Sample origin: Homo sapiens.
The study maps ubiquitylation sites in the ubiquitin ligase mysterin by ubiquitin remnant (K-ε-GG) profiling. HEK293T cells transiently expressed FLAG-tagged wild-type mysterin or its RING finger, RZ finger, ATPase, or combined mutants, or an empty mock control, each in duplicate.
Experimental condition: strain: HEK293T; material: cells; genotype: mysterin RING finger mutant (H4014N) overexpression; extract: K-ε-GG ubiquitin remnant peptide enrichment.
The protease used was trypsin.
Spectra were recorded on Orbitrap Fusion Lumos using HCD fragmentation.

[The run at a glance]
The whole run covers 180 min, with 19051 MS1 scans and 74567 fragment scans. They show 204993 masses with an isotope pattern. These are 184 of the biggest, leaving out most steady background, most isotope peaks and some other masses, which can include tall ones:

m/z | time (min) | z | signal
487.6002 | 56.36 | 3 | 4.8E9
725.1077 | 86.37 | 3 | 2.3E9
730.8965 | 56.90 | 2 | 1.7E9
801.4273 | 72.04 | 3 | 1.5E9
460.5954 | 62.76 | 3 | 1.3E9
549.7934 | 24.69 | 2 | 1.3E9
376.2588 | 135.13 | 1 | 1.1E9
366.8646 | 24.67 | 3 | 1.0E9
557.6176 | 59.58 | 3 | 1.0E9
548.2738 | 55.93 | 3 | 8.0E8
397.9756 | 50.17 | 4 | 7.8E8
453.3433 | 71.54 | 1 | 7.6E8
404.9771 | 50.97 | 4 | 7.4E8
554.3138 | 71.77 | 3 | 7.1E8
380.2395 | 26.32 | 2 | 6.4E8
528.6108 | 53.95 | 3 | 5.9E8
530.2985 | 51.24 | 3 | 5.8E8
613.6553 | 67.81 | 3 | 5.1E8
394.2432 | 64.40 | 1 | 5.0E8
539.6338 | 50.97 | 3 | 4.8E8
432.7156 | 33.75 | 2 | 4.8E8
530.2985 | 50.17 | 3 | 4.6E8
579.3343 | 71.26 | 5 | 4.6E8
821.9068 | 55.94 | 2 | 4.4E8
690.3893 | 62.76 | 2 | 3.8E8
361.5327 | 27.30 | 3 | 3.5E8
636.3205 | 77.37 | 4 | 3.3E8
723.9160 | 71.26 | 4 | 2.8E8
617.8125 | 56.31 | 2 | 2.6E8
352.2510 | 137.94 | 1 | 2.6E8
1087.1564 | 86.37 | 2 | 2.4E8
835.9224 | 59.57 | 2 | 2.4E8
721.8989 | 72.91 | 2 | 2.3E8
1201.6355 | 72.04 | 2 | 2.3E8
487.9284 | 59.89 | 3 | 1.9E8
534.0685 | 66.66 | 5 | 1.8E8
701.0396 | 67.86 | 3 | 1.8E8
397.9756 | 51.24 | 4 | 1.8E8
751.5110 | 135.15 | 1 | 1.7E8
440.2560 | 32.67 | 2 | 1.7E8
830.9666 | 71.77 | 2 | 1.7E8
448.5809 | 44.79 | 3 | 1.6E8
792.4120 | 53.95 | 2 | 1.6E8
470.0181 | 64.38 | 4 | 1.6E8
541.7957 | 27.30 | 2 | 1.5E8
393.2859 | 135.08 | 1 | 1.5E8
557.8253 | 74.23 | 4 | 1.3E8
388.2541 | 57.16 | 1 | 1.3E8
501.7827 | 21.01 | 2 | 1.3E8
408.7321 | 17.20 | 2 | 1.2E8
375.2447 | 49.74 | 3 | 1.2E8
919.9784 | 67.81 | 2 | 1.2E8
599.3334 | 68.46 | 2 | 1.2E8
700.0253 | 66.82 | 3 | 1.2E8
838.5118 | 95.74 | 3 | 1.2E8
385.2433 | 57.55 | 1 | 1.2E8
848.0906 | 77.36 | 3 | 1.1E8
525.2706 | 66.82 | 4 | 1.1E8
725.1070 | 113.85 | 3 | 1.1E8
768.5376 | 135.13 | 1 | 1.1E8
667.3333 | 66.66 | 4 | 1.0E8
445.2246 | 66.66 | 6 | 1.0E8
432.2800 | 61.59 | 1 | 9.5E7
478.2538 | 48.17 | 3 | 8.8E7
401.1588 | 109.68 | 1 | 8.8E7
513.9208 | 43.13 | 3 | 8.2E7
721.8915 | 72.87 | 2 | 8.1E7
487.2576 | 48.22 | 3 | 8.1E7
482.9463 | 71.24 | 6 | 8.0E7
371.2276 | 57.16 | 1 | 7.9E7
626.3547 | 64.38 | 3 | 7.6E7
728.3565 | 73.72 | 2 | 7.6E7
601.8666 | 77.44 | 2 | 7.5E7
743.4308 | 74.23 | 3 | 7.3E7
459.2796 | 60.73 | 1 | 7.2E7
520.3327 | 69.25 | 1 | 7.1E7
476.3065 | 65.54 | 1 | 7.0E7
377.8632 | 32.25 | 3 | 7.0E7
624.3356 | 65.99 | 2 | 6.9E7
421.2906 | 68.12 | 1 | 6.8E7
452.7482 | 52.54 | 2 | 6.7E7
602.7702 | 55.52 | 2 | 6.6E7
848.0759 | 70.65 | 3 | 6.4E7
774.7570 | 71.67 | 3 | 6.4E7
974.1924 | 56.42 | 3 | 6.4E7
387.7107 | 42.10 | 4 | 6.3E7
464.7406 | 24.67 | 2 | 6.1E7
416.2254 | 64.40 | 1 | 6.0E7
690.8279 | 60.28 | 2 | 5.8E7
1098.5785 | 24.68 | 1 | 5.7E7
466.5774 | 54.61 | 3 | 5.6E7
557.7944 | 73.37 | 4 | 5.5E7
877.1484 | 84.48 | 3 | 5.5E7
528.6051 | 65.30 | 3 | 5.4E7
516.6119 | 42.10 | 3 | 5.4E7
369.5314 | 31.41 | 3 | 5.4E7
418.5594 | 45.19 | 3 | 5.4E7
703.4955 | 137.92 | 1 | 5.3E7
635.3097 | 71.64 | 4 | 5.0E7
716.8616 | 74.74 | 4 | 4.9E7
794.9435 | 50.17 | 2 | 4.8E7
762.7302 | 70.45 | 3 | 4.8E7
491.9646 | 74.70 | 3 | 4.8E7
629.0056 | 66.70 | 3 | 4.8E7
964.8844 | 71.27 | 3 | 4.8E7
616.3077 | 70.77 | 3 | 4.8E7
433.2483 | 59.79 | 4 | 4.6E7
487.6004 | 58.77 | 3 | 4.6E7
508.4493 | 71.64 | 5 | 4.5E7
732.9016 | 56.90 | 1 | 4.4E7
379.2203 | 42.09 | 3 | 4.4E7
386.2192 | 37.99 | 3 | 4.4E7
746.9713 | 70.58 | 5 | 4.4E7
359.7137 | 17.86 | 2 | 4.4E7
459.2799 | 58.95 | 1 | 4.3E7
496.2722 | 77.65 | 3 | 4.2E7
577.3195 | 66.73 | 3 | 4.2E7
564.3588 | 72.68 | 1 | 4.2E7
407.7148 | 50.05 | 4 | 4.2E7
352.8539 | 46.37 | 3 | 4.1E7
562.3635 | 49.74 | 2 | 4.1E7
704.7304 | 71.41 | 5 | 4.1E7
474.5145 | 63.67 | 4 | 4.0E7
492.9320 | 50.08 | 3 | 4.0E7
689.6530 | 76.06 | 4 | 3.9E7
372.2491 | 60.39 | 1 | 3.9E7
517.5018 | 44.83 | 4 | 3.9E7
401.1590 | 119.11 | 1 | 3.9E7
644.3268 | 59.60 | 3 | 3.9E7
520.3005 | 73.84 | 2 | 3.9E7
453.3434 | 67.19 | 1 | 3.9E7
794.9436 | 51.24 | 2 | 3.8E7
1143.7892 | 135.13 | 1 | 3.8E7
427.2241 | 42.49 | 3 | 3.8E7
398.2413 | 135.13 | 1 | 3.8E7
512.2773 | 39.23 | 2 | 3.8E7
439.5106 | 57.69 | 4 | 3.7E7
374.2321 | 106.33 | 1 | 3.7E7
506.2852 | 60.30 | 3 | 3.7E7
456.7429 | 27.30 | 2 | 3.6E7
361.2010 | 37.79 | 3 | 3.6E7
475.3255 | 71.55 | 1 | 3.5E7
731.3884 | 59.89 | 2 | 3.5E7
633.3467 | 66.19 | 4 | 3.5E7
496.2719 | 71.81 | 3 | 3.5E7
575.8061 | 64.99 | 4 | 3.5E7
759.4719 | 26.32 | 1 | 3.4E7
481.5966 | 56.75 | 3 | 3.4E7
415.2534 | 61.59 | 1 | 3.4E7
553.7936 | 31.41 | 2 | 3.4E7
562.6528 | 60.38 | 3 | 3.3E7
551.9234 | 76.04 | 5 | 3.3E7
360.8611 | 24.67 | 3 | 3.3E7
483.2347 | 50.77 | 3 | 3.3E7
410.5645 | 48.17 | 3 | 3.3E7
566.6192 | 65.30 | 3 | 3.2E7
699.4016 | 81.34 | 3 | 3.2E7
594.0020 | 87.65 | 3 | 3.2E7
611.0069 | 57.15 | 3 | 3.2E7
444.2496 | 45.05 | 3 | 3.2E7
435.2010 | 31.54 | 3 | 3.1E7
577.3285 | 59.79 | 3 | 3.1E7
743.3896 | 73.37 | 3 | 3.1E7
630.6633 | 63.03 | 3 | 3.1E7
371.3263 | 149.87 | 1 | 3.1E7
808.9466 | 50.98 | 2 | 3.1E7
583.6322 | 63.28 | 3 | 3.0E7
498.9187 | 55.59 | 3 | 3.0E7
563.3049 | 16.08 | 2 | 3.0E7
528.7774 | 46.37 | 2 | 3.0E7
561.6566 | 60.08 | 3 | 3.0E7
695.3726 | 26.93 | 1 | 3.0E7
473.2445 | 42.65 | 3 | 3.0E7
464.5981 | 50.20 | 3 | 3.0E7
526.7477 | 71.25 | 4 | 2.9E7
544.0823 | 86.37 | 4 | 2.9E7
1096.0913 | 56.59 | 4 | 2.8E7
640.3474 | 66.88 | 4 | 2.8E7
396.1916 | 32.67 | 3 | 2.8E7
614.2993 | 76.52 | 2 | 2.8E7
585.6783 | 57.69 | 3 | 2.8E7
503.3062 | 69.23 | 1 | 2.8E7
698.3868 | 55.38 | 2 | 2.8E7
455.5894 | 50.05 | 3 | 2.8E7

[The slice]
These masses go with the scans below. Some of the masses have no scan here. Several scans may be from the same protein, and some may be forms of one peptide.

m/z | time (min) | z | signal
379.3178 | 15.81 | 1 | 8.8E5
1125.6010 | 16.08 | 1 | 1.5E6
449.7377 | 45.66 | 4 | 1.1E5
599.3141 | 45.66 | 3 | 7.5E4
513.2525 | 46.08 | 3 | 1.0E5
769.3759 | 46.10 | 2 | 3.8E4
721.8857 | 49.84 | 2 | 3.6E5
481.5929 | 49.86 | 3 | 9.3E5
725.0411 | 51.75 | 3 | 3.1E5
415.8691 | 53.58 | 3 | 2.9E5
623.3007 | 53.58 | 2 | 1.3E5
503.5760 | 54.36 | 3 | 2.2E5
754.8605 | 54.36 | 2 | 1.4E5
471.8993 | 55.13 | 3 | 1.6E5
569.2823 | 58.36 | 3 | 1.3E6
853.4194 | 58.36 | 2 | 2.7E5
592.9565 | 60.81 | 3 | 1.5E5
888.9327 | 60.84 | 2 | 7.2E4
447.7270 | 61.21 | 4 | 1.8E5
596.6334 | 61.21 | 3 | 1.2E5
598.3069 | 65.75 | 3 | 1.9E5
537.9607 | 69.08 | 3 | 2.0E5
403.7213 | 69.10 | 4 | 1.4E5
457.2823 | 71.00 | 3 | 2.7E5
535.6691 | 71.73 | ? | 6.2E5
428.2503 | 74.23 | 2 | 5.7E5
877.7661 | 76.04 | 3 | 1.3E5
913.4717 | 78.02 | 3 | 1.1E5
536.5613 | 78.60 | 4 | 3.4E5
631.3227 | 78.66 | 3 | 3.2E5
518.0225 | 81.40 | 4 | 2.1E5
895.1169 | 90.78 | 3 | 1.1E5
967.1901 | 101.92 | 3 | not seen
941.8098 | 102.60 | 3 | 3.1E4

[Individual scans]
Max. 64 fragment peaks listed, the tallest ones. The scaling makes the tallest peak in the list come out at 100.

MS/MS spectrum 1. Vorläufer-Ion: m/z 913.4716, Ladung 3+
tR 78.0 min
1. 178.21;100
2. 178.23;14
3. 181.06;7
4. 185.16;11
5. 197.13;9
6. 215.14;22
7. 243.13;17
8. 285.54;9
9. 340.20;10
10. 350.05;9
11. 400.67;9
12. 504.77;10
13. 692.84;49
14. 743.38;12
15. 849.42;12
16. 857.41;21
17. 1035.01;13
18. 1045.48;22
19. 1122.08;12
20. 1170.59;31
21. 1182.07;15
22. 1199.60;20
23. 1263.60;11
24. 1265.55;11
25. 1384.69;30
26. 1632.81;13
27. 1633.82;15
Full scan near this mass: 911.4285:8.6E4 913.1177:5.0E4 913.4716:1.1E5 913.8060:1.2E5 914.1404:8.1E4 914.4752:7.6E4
Marked peaks: y7 857.41, y9 +TS 1045.48, y11 +PK[+114.0429] 1384.69, y11++ 692.84, y12++ +T 743.38, y13 +F 1632.81, y19++ 1122.08, y20++ +P 1170.59, b2 +EL 243.13, a2 215.14, PK[+114.0429] internal 340.20, y13 iso1 1633.82
Candidate: ELVGPPLAETVFTPK[+114.0429]TSPENVQDR
Probability correct: 90%

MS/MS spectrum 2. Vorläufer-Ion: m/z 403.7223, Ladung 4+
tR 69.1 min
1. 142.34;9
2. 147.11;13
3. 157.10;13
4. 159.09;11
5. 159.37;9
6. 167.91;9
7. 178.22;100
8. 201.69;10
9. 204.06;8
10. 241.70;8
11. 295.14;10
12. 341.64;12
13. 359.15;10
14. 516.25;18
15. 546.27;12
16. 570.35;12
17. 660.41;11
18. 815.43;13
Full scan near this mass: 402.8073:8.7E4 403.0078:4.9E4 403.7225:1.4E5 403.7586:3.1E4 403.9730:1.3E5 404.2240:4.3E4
Marked peaks: y1 +K 147.11, y4 +HTM 516.25, y6 +LW 815.43, b2 +GV 157.10, imm. W 159.09
Candidate: GVGDIK[+114.0429]ILWHTMK
Probability correct: 90%

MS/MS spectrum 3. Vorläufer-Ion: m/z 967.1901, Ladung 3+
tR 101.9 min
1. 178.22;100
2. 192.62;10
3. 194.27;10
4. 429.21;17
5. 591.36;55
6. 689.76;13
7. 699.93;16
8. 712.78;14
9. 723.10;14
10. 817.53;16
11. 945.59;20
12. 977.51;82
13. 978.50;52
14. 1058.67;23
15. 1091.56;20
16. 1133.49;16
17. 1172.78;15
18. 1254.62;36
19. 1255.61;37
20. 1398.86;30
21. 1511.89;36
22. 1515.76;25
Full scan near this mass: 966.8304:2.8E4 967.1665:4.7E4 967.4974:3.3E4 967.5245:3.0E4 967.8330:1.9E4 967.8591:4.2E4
Marked peaks: y5 591.36, y7 +LL 817.53, y8 +Q 945.59, y9 +L 1058.67, y13 1511.89, b3 +GK[+114.0429]E 429.21, b9 1133.49
Candidate: GK[+114.0429]EIDFDDVAAINPELLQLLPLHPK
Probability correct: 90%

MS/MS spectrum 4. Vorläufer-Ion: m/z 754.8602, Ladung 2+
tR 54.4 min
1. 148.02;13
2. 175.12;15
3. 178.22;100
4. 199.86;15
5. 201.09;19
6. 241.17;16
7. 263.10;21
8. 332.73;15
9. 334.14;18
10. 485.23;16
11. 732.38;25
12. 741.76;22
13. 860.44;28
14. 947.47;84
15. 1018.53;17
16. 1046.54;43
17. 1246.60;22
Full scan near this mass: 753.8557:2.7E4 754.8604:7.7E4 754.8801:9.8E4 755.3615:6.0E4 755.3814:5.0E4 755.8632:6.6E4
Marked peaks: y1 +R 175.12, y4 +WK[+114.0429]E 732.38, y5 +Q 860.44, y6 +S 947.47, y7 +V 1046.54, y9 +AE 1246.60, b2 +FD 263.10, b3 +A 334.14, AE internal 201.09
Candidate: FDAEVSQWK[+114.0429]ER
Probability correct: 99%

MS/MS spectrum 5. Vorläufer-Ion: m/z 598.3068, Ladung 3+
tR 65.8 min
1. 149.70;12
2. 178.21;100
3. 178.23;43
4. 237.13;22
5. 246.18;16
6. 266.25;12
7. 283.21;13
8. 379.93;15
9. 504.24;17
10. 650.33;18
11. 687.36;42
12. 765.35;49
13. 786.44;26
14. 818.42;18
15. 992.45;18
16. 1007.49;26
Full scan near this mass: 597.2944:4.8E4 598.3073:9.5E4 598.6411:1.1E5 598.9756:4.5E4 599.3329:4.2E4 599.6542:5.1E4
Marked peaks: y2 +VK 246.18, y6 650.33, y7 +D 765.35, y8 +K[+114.0429] 1007.49, y8++ 504.24, b2 +HV 237.13, b6 687.36, b7 +V 786.44
Candidate: HVVFGFVK[+114.0429]DGMDTVK
Probability correct: 90%

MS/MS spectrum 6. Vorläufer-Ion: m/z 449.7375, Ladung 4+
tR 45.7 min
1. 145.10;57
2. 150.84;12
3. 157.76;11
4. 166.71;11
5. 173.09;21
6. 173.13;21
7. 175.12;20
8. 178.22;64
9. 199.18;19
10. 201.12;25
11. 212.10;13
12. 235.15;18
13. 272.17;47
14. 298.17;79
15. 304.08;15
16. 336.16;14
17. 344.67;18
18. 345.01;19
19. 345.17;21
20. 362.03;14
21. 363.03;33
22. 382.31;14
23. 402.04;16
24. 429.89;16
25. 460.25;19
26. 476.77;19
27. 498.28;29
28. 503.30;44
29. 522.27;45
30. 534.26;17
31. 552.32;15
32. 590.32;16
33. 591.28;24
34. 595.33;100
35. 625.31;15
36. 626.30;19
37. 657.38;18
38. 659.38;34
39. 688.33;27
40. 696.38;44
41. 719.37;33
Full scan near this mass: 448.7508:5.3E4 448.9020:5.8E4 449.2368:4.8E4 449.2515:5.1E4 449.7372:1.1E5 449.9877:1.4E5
Marked peaks: y1 +R 175.12, y4 +HVS 498.28, y5 +P 595.33, y5++ 298.17, y6 +T 696.38, b2 +TA 173.09, a2 145.10
Candidate: TAQEK[+114.0429]DSLITPHVSR
Probability correct: 90%

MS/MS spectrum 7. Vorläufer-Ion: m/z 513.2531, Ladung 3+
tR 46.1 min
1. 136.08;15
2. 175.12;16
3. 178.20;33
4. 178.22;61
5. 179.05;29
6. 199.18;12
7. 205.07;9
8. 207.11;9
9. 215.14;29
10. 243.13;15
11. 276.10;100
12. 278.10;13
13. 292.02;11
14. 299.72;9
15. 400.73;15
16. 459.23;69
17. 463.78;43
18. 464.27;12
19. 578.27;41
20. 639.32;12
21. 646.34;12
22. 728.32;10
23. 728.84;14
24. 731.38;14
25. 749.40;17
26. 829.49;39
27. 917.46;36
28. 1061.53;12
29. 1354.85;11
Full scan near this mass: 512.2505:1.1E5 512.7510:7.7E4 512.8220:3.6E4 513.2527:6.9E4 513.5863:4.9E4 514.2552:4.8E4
Marked peaks: y1 +R 175.12, y5 578.27, y7 +PK[+114.0429] 917.46, y7++ 459.23, y9 +GS 1061.53, b2 +IE 243.13, y11-H2O++ 639.32, a2 215.14
Candidate: IESFGSPK[+114.0429]GSVC[+57.0215]R
Probability correct: 90%

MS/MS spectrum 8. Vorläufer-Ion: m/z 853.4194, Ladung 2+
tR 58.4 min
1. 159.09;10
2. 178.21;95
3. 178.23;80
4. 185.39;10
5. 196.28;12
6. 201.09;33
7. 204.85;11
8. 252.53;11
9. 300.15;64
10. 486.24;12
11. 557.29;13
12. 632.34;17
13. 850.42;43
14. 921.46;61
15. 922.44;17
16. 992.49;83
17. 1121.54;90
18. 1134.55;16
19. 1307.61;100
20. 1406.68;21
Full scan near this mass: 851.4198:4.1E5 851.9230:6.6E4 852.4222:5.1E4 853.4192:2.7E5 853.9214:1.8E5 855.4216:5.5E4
Marked peaks: y4 632.34, y6 +SM 850.42, y7 +A 921.46, y8 +A 992.49, y9 +E 1121.54, y10 +W 1307.61, y11 +V 1406.68, b2 +EA 201.09, b3 +V 300.15, VWEA internal 486.24, imm. W 159.09
Candidate: EAVVWEAASMSQK[+114.0429]R
Probability correct: 99%

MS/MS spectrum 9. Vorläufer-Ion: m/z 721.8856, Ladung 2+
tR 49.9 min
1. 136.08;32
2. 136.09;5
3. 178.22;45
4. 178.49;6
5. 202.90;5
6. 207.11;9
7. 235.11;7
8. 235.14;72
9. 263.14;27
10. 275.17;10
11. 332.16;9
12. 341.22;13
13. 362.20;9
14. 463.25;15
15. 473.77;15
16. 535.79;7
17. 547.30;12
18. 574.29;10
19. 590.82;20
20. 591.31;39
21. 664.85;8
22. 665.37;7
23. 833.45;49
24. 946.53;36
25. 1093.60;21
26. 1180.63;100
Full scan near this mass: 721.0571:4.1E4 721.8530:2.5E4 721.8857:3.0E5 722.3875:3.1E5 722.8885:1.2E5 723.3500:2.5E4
Marked peaks: y3 +GAK 275.17, y4 +S 362.20, y5 +T 463.25, y6 +Q 591.31, y7 +K[+114.0429] 833.45, y8 +L 946.53, y8++ 473.77, y9 +F 1093.60, y9++ 547.30, y10 +S 1180.63, y10++ 590.82, b2 +YV 263.14, y6-NH3 574.29, b3-H2O 332.16, a2 235.14, SF-CO internal 207.11, SF internal 235.11, imm. Y 136.08
Candidate: YVSFLK[+114.0429]QTSGAK
Probability correct: 99%

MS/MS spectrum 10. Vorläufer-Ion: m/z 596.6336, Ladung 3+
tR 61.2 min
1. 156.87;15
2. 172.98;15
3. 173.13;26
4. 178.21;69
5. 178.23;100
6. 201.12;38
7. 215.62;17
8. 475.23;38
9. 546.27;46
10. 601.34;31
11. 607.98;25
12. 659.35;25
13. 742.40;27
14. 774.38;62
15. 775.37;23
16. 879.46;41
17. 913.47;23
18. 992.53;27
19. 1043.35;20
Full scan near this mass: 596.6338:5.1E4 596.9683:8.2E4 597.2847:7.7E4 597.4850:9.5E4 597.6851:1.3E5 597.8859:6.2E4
Marked peaks: y4 475.23, y5 +A 546.27, y6 +L 659.35, y7 +D 774.38
Candidate: MHGK[+114.0429]FSLVDLAGNER
Probability correct: 90%

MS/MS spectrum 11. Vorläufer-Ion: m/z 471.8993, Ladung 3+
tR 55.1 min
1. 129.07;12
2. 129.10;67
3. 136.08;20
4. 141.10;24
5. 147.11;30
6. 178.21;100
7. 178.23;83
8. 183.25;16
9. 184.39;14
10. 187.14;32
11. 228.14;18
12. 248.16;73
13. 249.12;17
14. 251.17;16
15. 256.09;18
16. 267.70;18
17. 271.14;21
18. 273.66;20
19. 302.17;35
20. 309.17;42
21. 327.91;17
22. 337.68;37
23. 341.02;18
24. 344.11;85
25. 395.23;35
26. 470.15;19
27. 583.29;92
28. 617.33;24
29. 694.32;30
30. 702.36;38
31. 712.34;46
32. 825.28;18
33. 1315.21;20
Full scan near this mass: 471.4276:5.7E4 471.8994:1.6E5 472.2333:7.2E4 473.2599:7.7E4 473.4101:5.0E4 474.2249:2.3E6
Marked peaks: y1 +K 147.11, y2 +T 248.16, y3 +F 395.23, y5 +GM 583.29, y6 +E 712.34, b6 702.36, y1-H2O 129.10, y6-H2O 694.32, a2 141.10
Candidate: APK[+114.0429]SGFEGMFTK
Probability correct: 90%

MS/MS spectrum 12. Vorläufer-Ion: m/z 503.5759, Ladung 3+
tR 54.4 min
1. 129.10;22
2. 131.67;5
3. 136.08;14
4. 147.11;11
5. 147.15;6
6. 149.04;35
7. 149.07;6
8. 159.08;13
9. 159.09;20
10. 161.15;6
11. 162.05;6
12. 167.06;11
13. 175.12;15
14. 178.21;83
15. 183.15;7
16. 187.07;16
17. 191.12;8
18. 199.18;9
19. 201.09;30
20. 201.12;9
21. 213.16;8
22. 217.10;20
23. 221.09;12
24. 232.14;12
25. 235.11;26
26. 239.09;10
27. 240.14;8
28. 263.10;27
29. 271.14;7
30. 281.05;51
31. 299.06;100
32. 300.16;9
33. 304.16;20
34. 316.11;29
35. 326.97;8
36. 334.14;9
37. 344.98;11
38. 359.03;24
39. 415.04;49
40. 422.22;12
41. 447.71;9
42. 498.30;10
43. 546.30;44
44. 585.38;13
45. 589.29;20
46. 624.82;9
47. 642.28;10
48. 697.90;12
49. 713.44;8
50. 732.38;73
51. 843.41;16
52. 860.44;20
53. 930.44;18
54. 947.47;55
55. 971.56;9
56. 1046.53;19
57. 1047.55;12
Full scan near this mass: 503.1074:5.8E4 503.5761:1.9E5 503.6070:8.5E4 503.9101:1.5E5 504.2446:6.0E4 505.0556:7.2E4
Same neutral mass as scan 4, in a different charge state and at about the same time. The peaks in common include scan 4's b2, b3, y1, y4, y5, y6 and y7.
Marked peaks: y1 +R 175.12, y2 +E 304.16, y3 +K[+114.0429] 546.30, y4 +W 732.38, y5 +Q 860.44, y6 +S 947.47, y7 +V 1046.53, b2 +FD 263.10, b3 +A 334.14, y5-NH3 843.41, y6-NH3 930.44, a2 235.11, AEV internal 300.16, DAE internal 316.11, imm. W 159.09
Candidate: FDAEVSQWK[+114.0429]ER
Probability correct: 99%

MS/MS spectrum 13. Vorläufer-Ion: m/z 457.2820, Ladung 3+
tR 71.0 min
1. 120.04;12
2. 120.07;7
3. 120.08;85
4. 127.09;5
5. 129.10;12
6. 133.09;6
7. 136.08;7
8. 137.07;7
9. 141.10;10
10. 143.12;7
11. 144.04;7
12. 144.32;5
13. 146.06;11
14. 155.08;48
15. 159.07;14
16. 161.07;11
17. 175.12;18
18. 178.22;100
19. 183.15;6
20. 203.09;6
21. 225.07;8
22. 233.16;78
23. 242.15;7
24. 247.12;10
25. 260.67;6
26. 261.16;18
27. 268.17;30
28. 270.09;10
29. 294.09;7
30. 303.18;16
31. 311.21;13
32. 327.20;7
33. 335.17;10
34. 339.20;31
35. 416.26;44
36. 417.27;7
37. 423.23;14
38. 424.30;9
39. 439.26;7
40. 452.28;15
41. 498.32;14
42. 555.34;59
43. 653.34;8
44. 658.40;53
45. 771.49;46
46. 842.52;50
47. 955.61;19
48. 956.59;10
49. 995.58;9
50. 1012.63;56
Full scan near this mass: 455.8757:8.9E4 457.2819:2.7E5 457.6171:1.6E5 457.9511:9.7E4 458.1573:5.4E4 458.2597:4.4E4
Marked peaks: y1 +R 175.12, y2 +Q 303.18, y3 +I 416.26, y4 +K[+114.0429] 658.40, y5 +I 771.49, y6 +A 842.52, y7 +L 955.61, y8 +G 1012.63, y9++ +P 555.34, b2 +LF 261.16, a2 233.16, PG-CO internal 127.09, PG internal 155.08, IQ internal 242.15, PGL internal 268.17, PGLA internal 339.20, imm. F 120.08
Candidate: LFPGLAIK[+114.0429]IQR
Probability correct: 99%

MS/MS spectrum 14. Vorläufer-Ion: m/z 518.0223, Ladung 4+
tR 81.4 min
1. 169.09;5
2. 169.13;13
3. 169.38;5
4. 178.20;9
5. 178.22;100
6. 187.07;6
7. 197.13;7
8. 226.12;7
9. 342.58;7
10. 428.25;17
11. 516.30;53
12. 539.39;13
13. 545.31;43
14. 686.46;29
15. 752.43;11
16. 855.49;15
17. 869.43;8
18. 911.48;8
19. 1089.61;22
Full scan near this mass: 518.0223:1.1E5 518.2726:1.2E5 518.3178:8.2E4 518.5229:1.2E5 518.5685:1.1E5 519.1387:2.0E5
Marked peaks: y4 516.30, y6 +PK[+114.0429] 855.49, y6++ 428.25, b2 +AD 187.07, b8 869.43
Candidate: ADDGFHLLLMTPK[+114.0429]PMIR
Probability correct: 90%

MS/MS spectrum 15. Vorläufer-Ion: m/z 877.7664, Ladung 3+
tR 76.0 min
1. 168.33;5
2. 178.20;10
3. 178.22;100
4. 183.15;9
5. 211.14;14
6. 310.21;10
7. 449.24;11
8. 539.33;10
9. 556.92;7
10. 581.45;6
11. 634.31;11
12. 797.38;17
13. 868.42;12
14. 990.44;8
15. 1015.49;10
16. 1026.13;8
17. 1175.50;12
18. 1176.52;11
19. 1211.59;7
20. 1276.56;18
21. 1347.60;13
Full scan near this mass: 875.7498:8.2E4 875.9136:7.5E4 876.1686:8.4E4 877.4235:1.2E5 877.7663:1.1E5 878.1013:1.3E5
Marked peaks: y5 449.24, y7 +GQ 634.31, y8 +Y 797.38, y9 +A 868.42, y10 +F 1015.49, y11 +C[+57.0215] 1175.50, y12 +T 1276.56, y13 +A 1347.60, y18++ 990.44, b2 +PL 211.14, b3 +V 310.21, b5 +QT 539.33, a2 183.15
Candidate: PLVQTIFEGGK[+114.0429]ATC[+57.0215]FAYGQTGSGK
Probability correct: 99%

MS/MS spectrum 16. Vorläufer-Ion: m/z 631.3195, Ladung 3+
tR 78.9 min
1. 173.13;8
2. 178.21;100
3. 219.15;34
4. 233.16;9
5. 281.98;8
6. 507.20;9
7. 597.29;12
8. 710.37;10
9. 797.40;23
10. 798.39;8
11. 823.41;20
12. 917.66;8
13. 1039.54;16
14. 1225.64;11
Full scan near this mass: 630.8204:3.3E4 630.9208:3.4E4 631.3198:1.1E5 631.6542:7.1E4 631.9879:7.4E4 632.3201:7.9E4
Marked peaks: y5 597.29, y6 +I 710.37, y7 +S 797.40, y8 +K[+114.0429] 1039.54, y10 +SV 1225.64, y14++ 823.41, a2 219.15
Candidate: FVFGSESVK[+114.0429]SIFSSEK
Probability correct: 90%

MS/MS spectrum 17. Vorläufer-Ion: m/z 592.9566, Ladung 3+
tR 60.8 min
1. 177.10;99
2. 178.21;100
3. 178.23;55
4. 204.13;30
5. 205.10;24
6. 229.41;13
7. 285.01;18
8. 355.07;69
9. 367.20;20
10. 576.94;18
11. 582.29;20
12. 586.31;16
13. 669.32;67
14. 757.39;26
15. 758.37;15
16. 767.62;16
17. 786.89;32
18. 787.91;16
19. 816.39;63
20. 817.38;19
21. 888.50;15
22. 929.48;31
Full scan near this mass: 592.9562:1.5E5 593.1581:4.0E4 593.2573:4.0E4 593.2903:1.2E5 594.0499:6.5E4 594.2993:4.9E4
Marked peaks: y2 +GK 204.13, y3 +Y 367.20, y5 +SQ 582.29, y6 +S 669.32, y7 +F 816.39, y8 +L 929.48, y9++ +K[+114.0429] 586.31, y14++ 786.89, b2 +GF 205.10, a2 177.10
Candidate: GFSGAGEK[+114.0429]LFSSQYGK
Probability correct: 99%

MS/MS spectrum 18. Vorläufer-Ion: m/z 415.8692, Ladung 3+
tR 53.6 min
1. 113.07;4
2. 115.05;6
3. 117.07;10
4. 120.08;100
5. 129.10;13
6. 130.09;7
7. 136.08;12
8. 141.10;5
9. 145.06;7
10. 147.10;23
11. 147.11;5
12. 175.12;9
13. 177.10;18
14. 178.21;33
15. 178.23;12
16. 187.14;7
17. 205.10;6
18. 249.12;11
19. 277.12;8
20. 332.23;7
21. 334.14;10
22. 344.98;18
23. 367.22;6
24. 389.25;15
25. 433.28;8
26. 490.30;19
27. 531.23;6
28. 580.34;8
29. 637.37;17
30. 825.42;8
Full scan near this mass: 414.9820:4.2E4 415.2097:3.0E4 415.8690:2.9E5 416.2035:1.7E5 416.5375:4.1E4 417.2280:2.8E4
Marked peaks: y1 +K 147.11, y2 +K[+114.0429] 389.25, y3 +T 490.30, y4 +F 637.37, y6 +GM 825.42, b2 +SG 145.06, y1-H2O 129.10, y1-NH3 130.09, a2 117.07, GF-CO internal 177.10, GF internal 205.10, FT internal 249.12, FE internal 277.12, GFE internal 334.14, imm. F 120.08
Candidate: SGFEGMFTK[+114.0429]K
Probability correct: 99%

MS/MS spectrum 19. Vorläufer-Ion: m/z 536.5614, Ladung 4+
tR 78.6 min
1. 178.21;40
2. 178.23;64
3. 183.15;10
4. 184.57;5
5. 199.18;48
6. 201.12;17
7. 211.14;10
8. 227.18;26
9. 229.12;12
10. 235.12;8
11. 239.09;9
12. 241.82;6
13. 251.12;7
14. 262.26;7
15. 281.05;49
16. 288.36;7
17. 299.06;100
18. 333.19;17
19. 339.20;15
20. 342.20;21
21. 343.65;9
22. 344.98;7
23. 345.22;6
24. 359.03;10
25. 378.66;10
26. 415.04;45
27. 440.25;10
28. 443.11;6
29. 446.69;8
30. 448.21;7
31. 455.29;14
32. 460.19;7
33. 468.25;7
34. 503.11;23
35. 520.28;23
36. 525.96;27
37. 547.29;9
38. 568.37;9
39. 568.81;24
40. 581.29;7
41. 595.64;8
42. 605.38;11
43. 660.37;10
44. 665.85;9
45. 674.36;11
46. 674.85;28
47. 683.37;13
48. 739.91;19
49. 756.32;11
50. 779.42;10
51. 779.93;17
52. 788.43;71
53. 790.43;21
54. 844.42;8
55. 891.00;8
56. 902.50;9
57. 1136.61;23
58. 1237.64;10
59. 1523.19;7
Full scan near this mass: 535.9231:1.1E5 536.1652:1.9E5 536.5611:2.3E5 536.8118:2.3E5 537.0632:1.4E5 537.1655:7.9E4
Marked peaks: y3 +TGR 333.19, y4 +D 448.21, y5 +V 547.29, y6 +L 660.37, y8++ +HK[+114.0429] 520.28, y9 +P 1136.61, y9++ 568.81, y11++ +QT 683.37, y12++ +L 739.91, y13++ +P 788.43, y13+++ 525.96, b2 +LL 227.18, b4 +LD 455.29, b5 +I 568.37, y11-H2O++ 674.36, y11-NH3++ 674.85, y13-H2O++ 779.42, y13-NH3++ 779.93, a2 199.18, PLQ internal 339.20, LLD internal 342.20, PLQT internal 440.25
Candidate: LLLDIPLQTPHK[+114.0429]LVDTGR
Probability correct: 99%

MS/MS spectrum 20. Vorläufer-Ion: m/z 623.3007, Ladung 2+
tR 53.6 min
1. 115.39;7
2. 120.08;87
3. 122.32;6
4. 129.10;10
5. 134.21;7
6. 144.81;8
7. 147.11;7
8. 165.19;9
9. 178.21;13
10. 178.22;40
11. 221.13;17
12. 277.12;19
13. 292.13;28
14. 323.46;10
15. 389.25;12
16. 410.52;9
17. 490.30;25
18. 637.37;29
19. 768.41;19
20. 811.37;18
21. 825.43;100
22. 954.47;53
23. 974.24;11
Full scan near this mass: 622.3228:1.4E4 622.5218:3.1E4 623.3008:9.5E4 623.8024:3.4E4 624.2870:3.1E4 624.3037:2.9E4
Same neutral mass as scan 18, in a different charge state and at about the same time. The peaks in common include scan 18's y1, y2, y3, y4 and y6.
Marked peaks: y1 +K 147.11, y2 +K[+114.0429] 389.25, y3 +T 490.30, y4 +F 637.37, y5 +M 768.41, y6 +G 825.43, y7 +E 954.47, b3 +SGF 292.13, y1-H2O 129.10, FE internal 277.12, imm. F 120.08
Candidate: SGFEGMFTK[+114.0429]K
Probability correct: 98%

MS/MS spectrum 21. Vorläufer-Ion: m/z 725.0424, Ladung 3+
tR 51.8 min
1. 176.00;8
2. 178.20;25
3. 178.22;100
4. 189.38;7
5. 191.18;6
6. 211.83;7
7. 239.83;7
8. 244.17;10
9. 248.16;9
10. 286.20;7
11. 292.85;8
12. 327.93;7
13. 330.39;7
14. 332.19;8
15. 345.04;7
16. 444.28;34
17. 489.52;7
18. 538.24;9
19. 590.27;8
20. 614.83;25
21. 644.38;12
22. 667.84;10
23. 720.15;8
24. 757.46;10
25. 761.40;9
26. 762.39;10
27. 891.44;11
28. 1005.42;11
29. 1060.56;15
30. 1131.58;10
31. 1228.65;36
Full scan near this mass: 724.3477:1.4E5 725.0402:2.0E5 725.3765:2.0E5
Marked peaks: y2 +PK 244.17, y5 +SK[+114.0429]A 644.38, y6 +I 757.46, y9 +SSE 1060.56, y10 +A 1131.58, y11 +P 1228.65, y11++ 614.83
Candidate: QNQTTAISTPASSEISK[+114.0429]APK
Probability correct: 90%

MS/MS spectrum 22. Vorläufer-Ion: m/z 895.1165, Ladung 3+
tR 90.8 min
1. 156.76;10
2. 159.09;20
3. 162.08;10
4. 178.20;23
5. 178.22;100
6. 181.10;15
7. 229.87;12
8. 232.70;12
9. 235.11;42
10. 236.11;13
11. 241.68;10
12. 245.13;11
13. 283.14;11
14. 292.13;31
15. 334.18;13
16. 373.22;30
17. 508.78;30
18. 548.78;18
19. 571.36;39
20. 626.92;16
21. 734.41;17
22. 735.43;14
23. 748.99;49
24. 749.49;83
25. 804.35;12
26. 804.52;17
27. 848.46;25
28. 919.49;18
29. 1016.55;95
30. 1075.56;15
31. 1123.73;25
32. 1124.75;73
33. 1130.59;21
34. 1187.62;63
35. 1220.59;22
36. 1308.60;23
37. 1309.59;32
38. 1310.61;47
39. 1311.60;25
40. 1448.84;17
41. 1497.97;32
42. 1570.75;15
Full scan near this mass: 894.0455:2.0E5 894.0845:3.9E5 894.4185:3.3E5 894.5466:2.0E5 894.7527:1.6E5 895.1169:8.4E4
Marked peaks: y5 571.36, y6 +Y 734.41, y7 +N 848.46, y8 +A 919.49, y9 +P 1016.55, y9++ 508.78, y10 +N 1130.59, y11 +G 1187.62, b10 1220.59, NPA internal 283.14
Candidate: YTADGK[+114.0429]EVLEYLGNPANYPVSIR
Probability correct: 90%

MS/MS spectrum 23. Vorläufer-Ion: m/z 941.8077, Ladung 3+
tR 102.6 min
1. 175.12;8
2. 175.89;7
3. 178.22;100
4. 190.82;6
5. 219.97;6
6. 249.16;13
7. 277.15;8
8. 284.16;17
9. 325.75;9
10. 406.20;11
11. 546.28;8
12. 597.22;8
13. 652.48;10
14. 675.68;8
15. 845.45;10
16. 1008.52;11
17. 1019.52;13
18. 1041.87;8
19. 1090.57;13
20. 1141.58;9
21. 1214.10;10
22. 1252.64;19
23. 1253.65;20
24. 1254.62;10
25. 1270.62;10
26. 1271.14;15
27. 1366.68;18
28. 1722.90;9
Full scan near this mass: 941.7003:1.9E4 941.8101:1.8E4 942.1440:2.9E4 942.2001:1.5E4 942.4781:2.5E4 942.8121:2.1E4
Marked peaks: y1 +R 175.12, y7 845.45, y8 +Y 1008.52, y10 +PF 1252.64, y11 +N 1366.68, b2 +IY 277.15, b3 +E 406.20, y16-NH3++ 1019.52, a2 249.16
Candidate: IYEIYSDFALK[+114.0429]NPFYSLEMPIR
Probability correct: 90%

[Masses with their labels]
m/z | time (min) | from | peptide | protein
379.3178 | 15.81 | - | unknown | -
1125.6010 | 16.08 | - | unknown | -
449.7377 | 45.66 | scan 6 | TAQEK[+114.0429]DSLITPHVSR | RANBP2 (or a close relative)
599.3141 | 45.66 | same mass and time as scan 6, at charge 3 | TAQEK[+114.0429]DSLITPHVSR | RANBP2 (or a close relative)
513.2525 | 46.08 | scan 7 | IESFGSPK[+114.0429]GSVC[+57.0215]R | RANBP2
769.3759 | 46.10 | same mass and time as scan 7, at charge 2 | IESFGSPK[+114.0429]GSVC[+57.0215]R | RANBP2
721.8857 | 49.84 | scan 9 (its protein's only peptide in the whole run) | YVSFLK[+114.0429]QTSGAK | AKAP1 (rests on one peptide)
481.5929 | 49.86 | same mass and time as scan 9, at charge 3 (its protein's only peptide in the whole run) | YVSFLK[+114.0429]QTSGAK | AKAP1 (rests on one peptide)
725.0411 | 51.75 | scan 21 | QNQTTAISTPASSEISK[+114.0429]APK | RANBP2
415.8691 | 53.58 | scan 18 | SGFEGMFTK[+114.0429]K | RANBP2
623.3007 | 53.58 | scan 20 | SGFEGMFTK[+114.0429]K | RANBP2
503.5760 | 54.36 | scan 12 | FDAEVSQWK[+114.0429]ER | RANBP2 (or a close relative)
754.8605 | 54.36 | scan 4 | FDAEVSQWK[+114.0429]ER | RANBP2 (or a close relative)
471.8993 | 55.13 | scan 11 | APK[+114.0429]SGFEGMFTK | RANBP2
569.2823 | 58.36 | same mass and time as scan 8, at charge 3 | EAVVWEAASMSQK[+114.0429]R | NOL6
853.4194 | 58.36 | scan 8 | EAVVWEAASMSQK[+114.0429]R | NOL6
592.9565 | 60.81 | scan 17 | GFSGAGEK[+114.0429]LFSSQYGK | RANBP2 (or a close relative)
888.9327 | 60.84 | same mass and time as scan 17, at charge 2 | GFSGAGEK[+114.0429]LFSSQYGK | RANBP2 (or a close relative)
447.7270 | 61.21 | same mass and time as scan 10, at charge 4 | MHGK[+114.0429]FSLVDLAGNER | KIF2C (or a close relative)
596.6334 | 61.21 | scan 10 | MHGK[+114.0429]FSLVDLAGNER | KIF2C (or a close relative)
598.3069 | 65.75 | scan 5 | HVVFGFVK[+114.0429]DGMDTVK | RANBP2
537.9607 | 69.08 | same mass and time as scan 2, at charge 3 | GVGDIK[+114.0429]ILWHTMK | RANBP2
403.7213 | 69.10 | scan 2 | GVGDIK[+114.0429]ILWHTMK | RANBP2
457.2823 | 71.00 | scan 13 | LFPGLAIK[+114.0429]IQR | KIF2C
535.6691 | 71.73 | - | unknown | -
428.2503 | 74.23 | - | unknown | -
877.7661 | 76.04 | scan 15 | PLVQTIFEGGK[+114.0429]ATC[+57.0215]FAYGQTGSGK | KIF2C
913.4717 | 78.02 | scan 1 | ELVGPPLAETVFTPK[+114.0429]TSPENVQDR | RANBP2
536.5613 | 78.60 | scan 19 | LLLDIPLQTPHK[+114.0429]LVDTGR | RANBP2 (or a close relative)
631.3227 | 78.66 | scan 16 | FVFGSESVK[+114.0429]SIFSSEK | RANBP2
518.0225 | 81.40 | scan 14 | ADDGFHLLLMTPK[+114.0429]PMIR | NOL6
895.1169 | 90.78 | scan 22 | YTADGK[+114.0429]EVLEYLGNPANYPVSIR | TRAPPC4
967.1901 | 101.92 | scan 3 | GK[+114.0429]EIDFDDVAAINPELLQLLPLHPK | KIF2C
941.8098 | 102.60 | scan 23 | IYEIYSDFALK[+114.0429]NPFYSLEMPIR | TRAPPC4

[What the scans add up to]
- Scans 1, 2, 4, 5, 6, 7, 11, 12, 16, 17, 18, 19, 20 and 21: 12 peptides of E3 SUMO-protein ligase RanBP2 (RANBP2, P49792). These scans cover residues 1384-1407, 1594-1606, 1753-1772, 1970-1985, 2045-2055, 2145-2162, 2441-2455, 2514-2529, 2954-2966, 3186-3200 and 3202-3214 of its 3224 residues. 4 of the peptides could also come from a close relative.
- Scans 3, 10, 13 and 15: 4 peptides of Kinesin-like protein KIF2C (KIF2C, Q99661). These scans cover residues 11-21, 53-77, 331-354 and 484-498 of its 725 residues. 1 of the peptides could also come from a close relative.
- Scans 8 and 14: 2 peptides of Nucleolar protein 6 (NOL6, Q9H6R4). These scans cover residues 452-468 and 599-612 of its 1146 residues.
- Scans 22 and 23: 2 peptides of Trafficking protein particle complex subunit 4 (TRAPPC4, Q9Y296). These scans cover residues 75-97 and 173-194 of its 219 residues.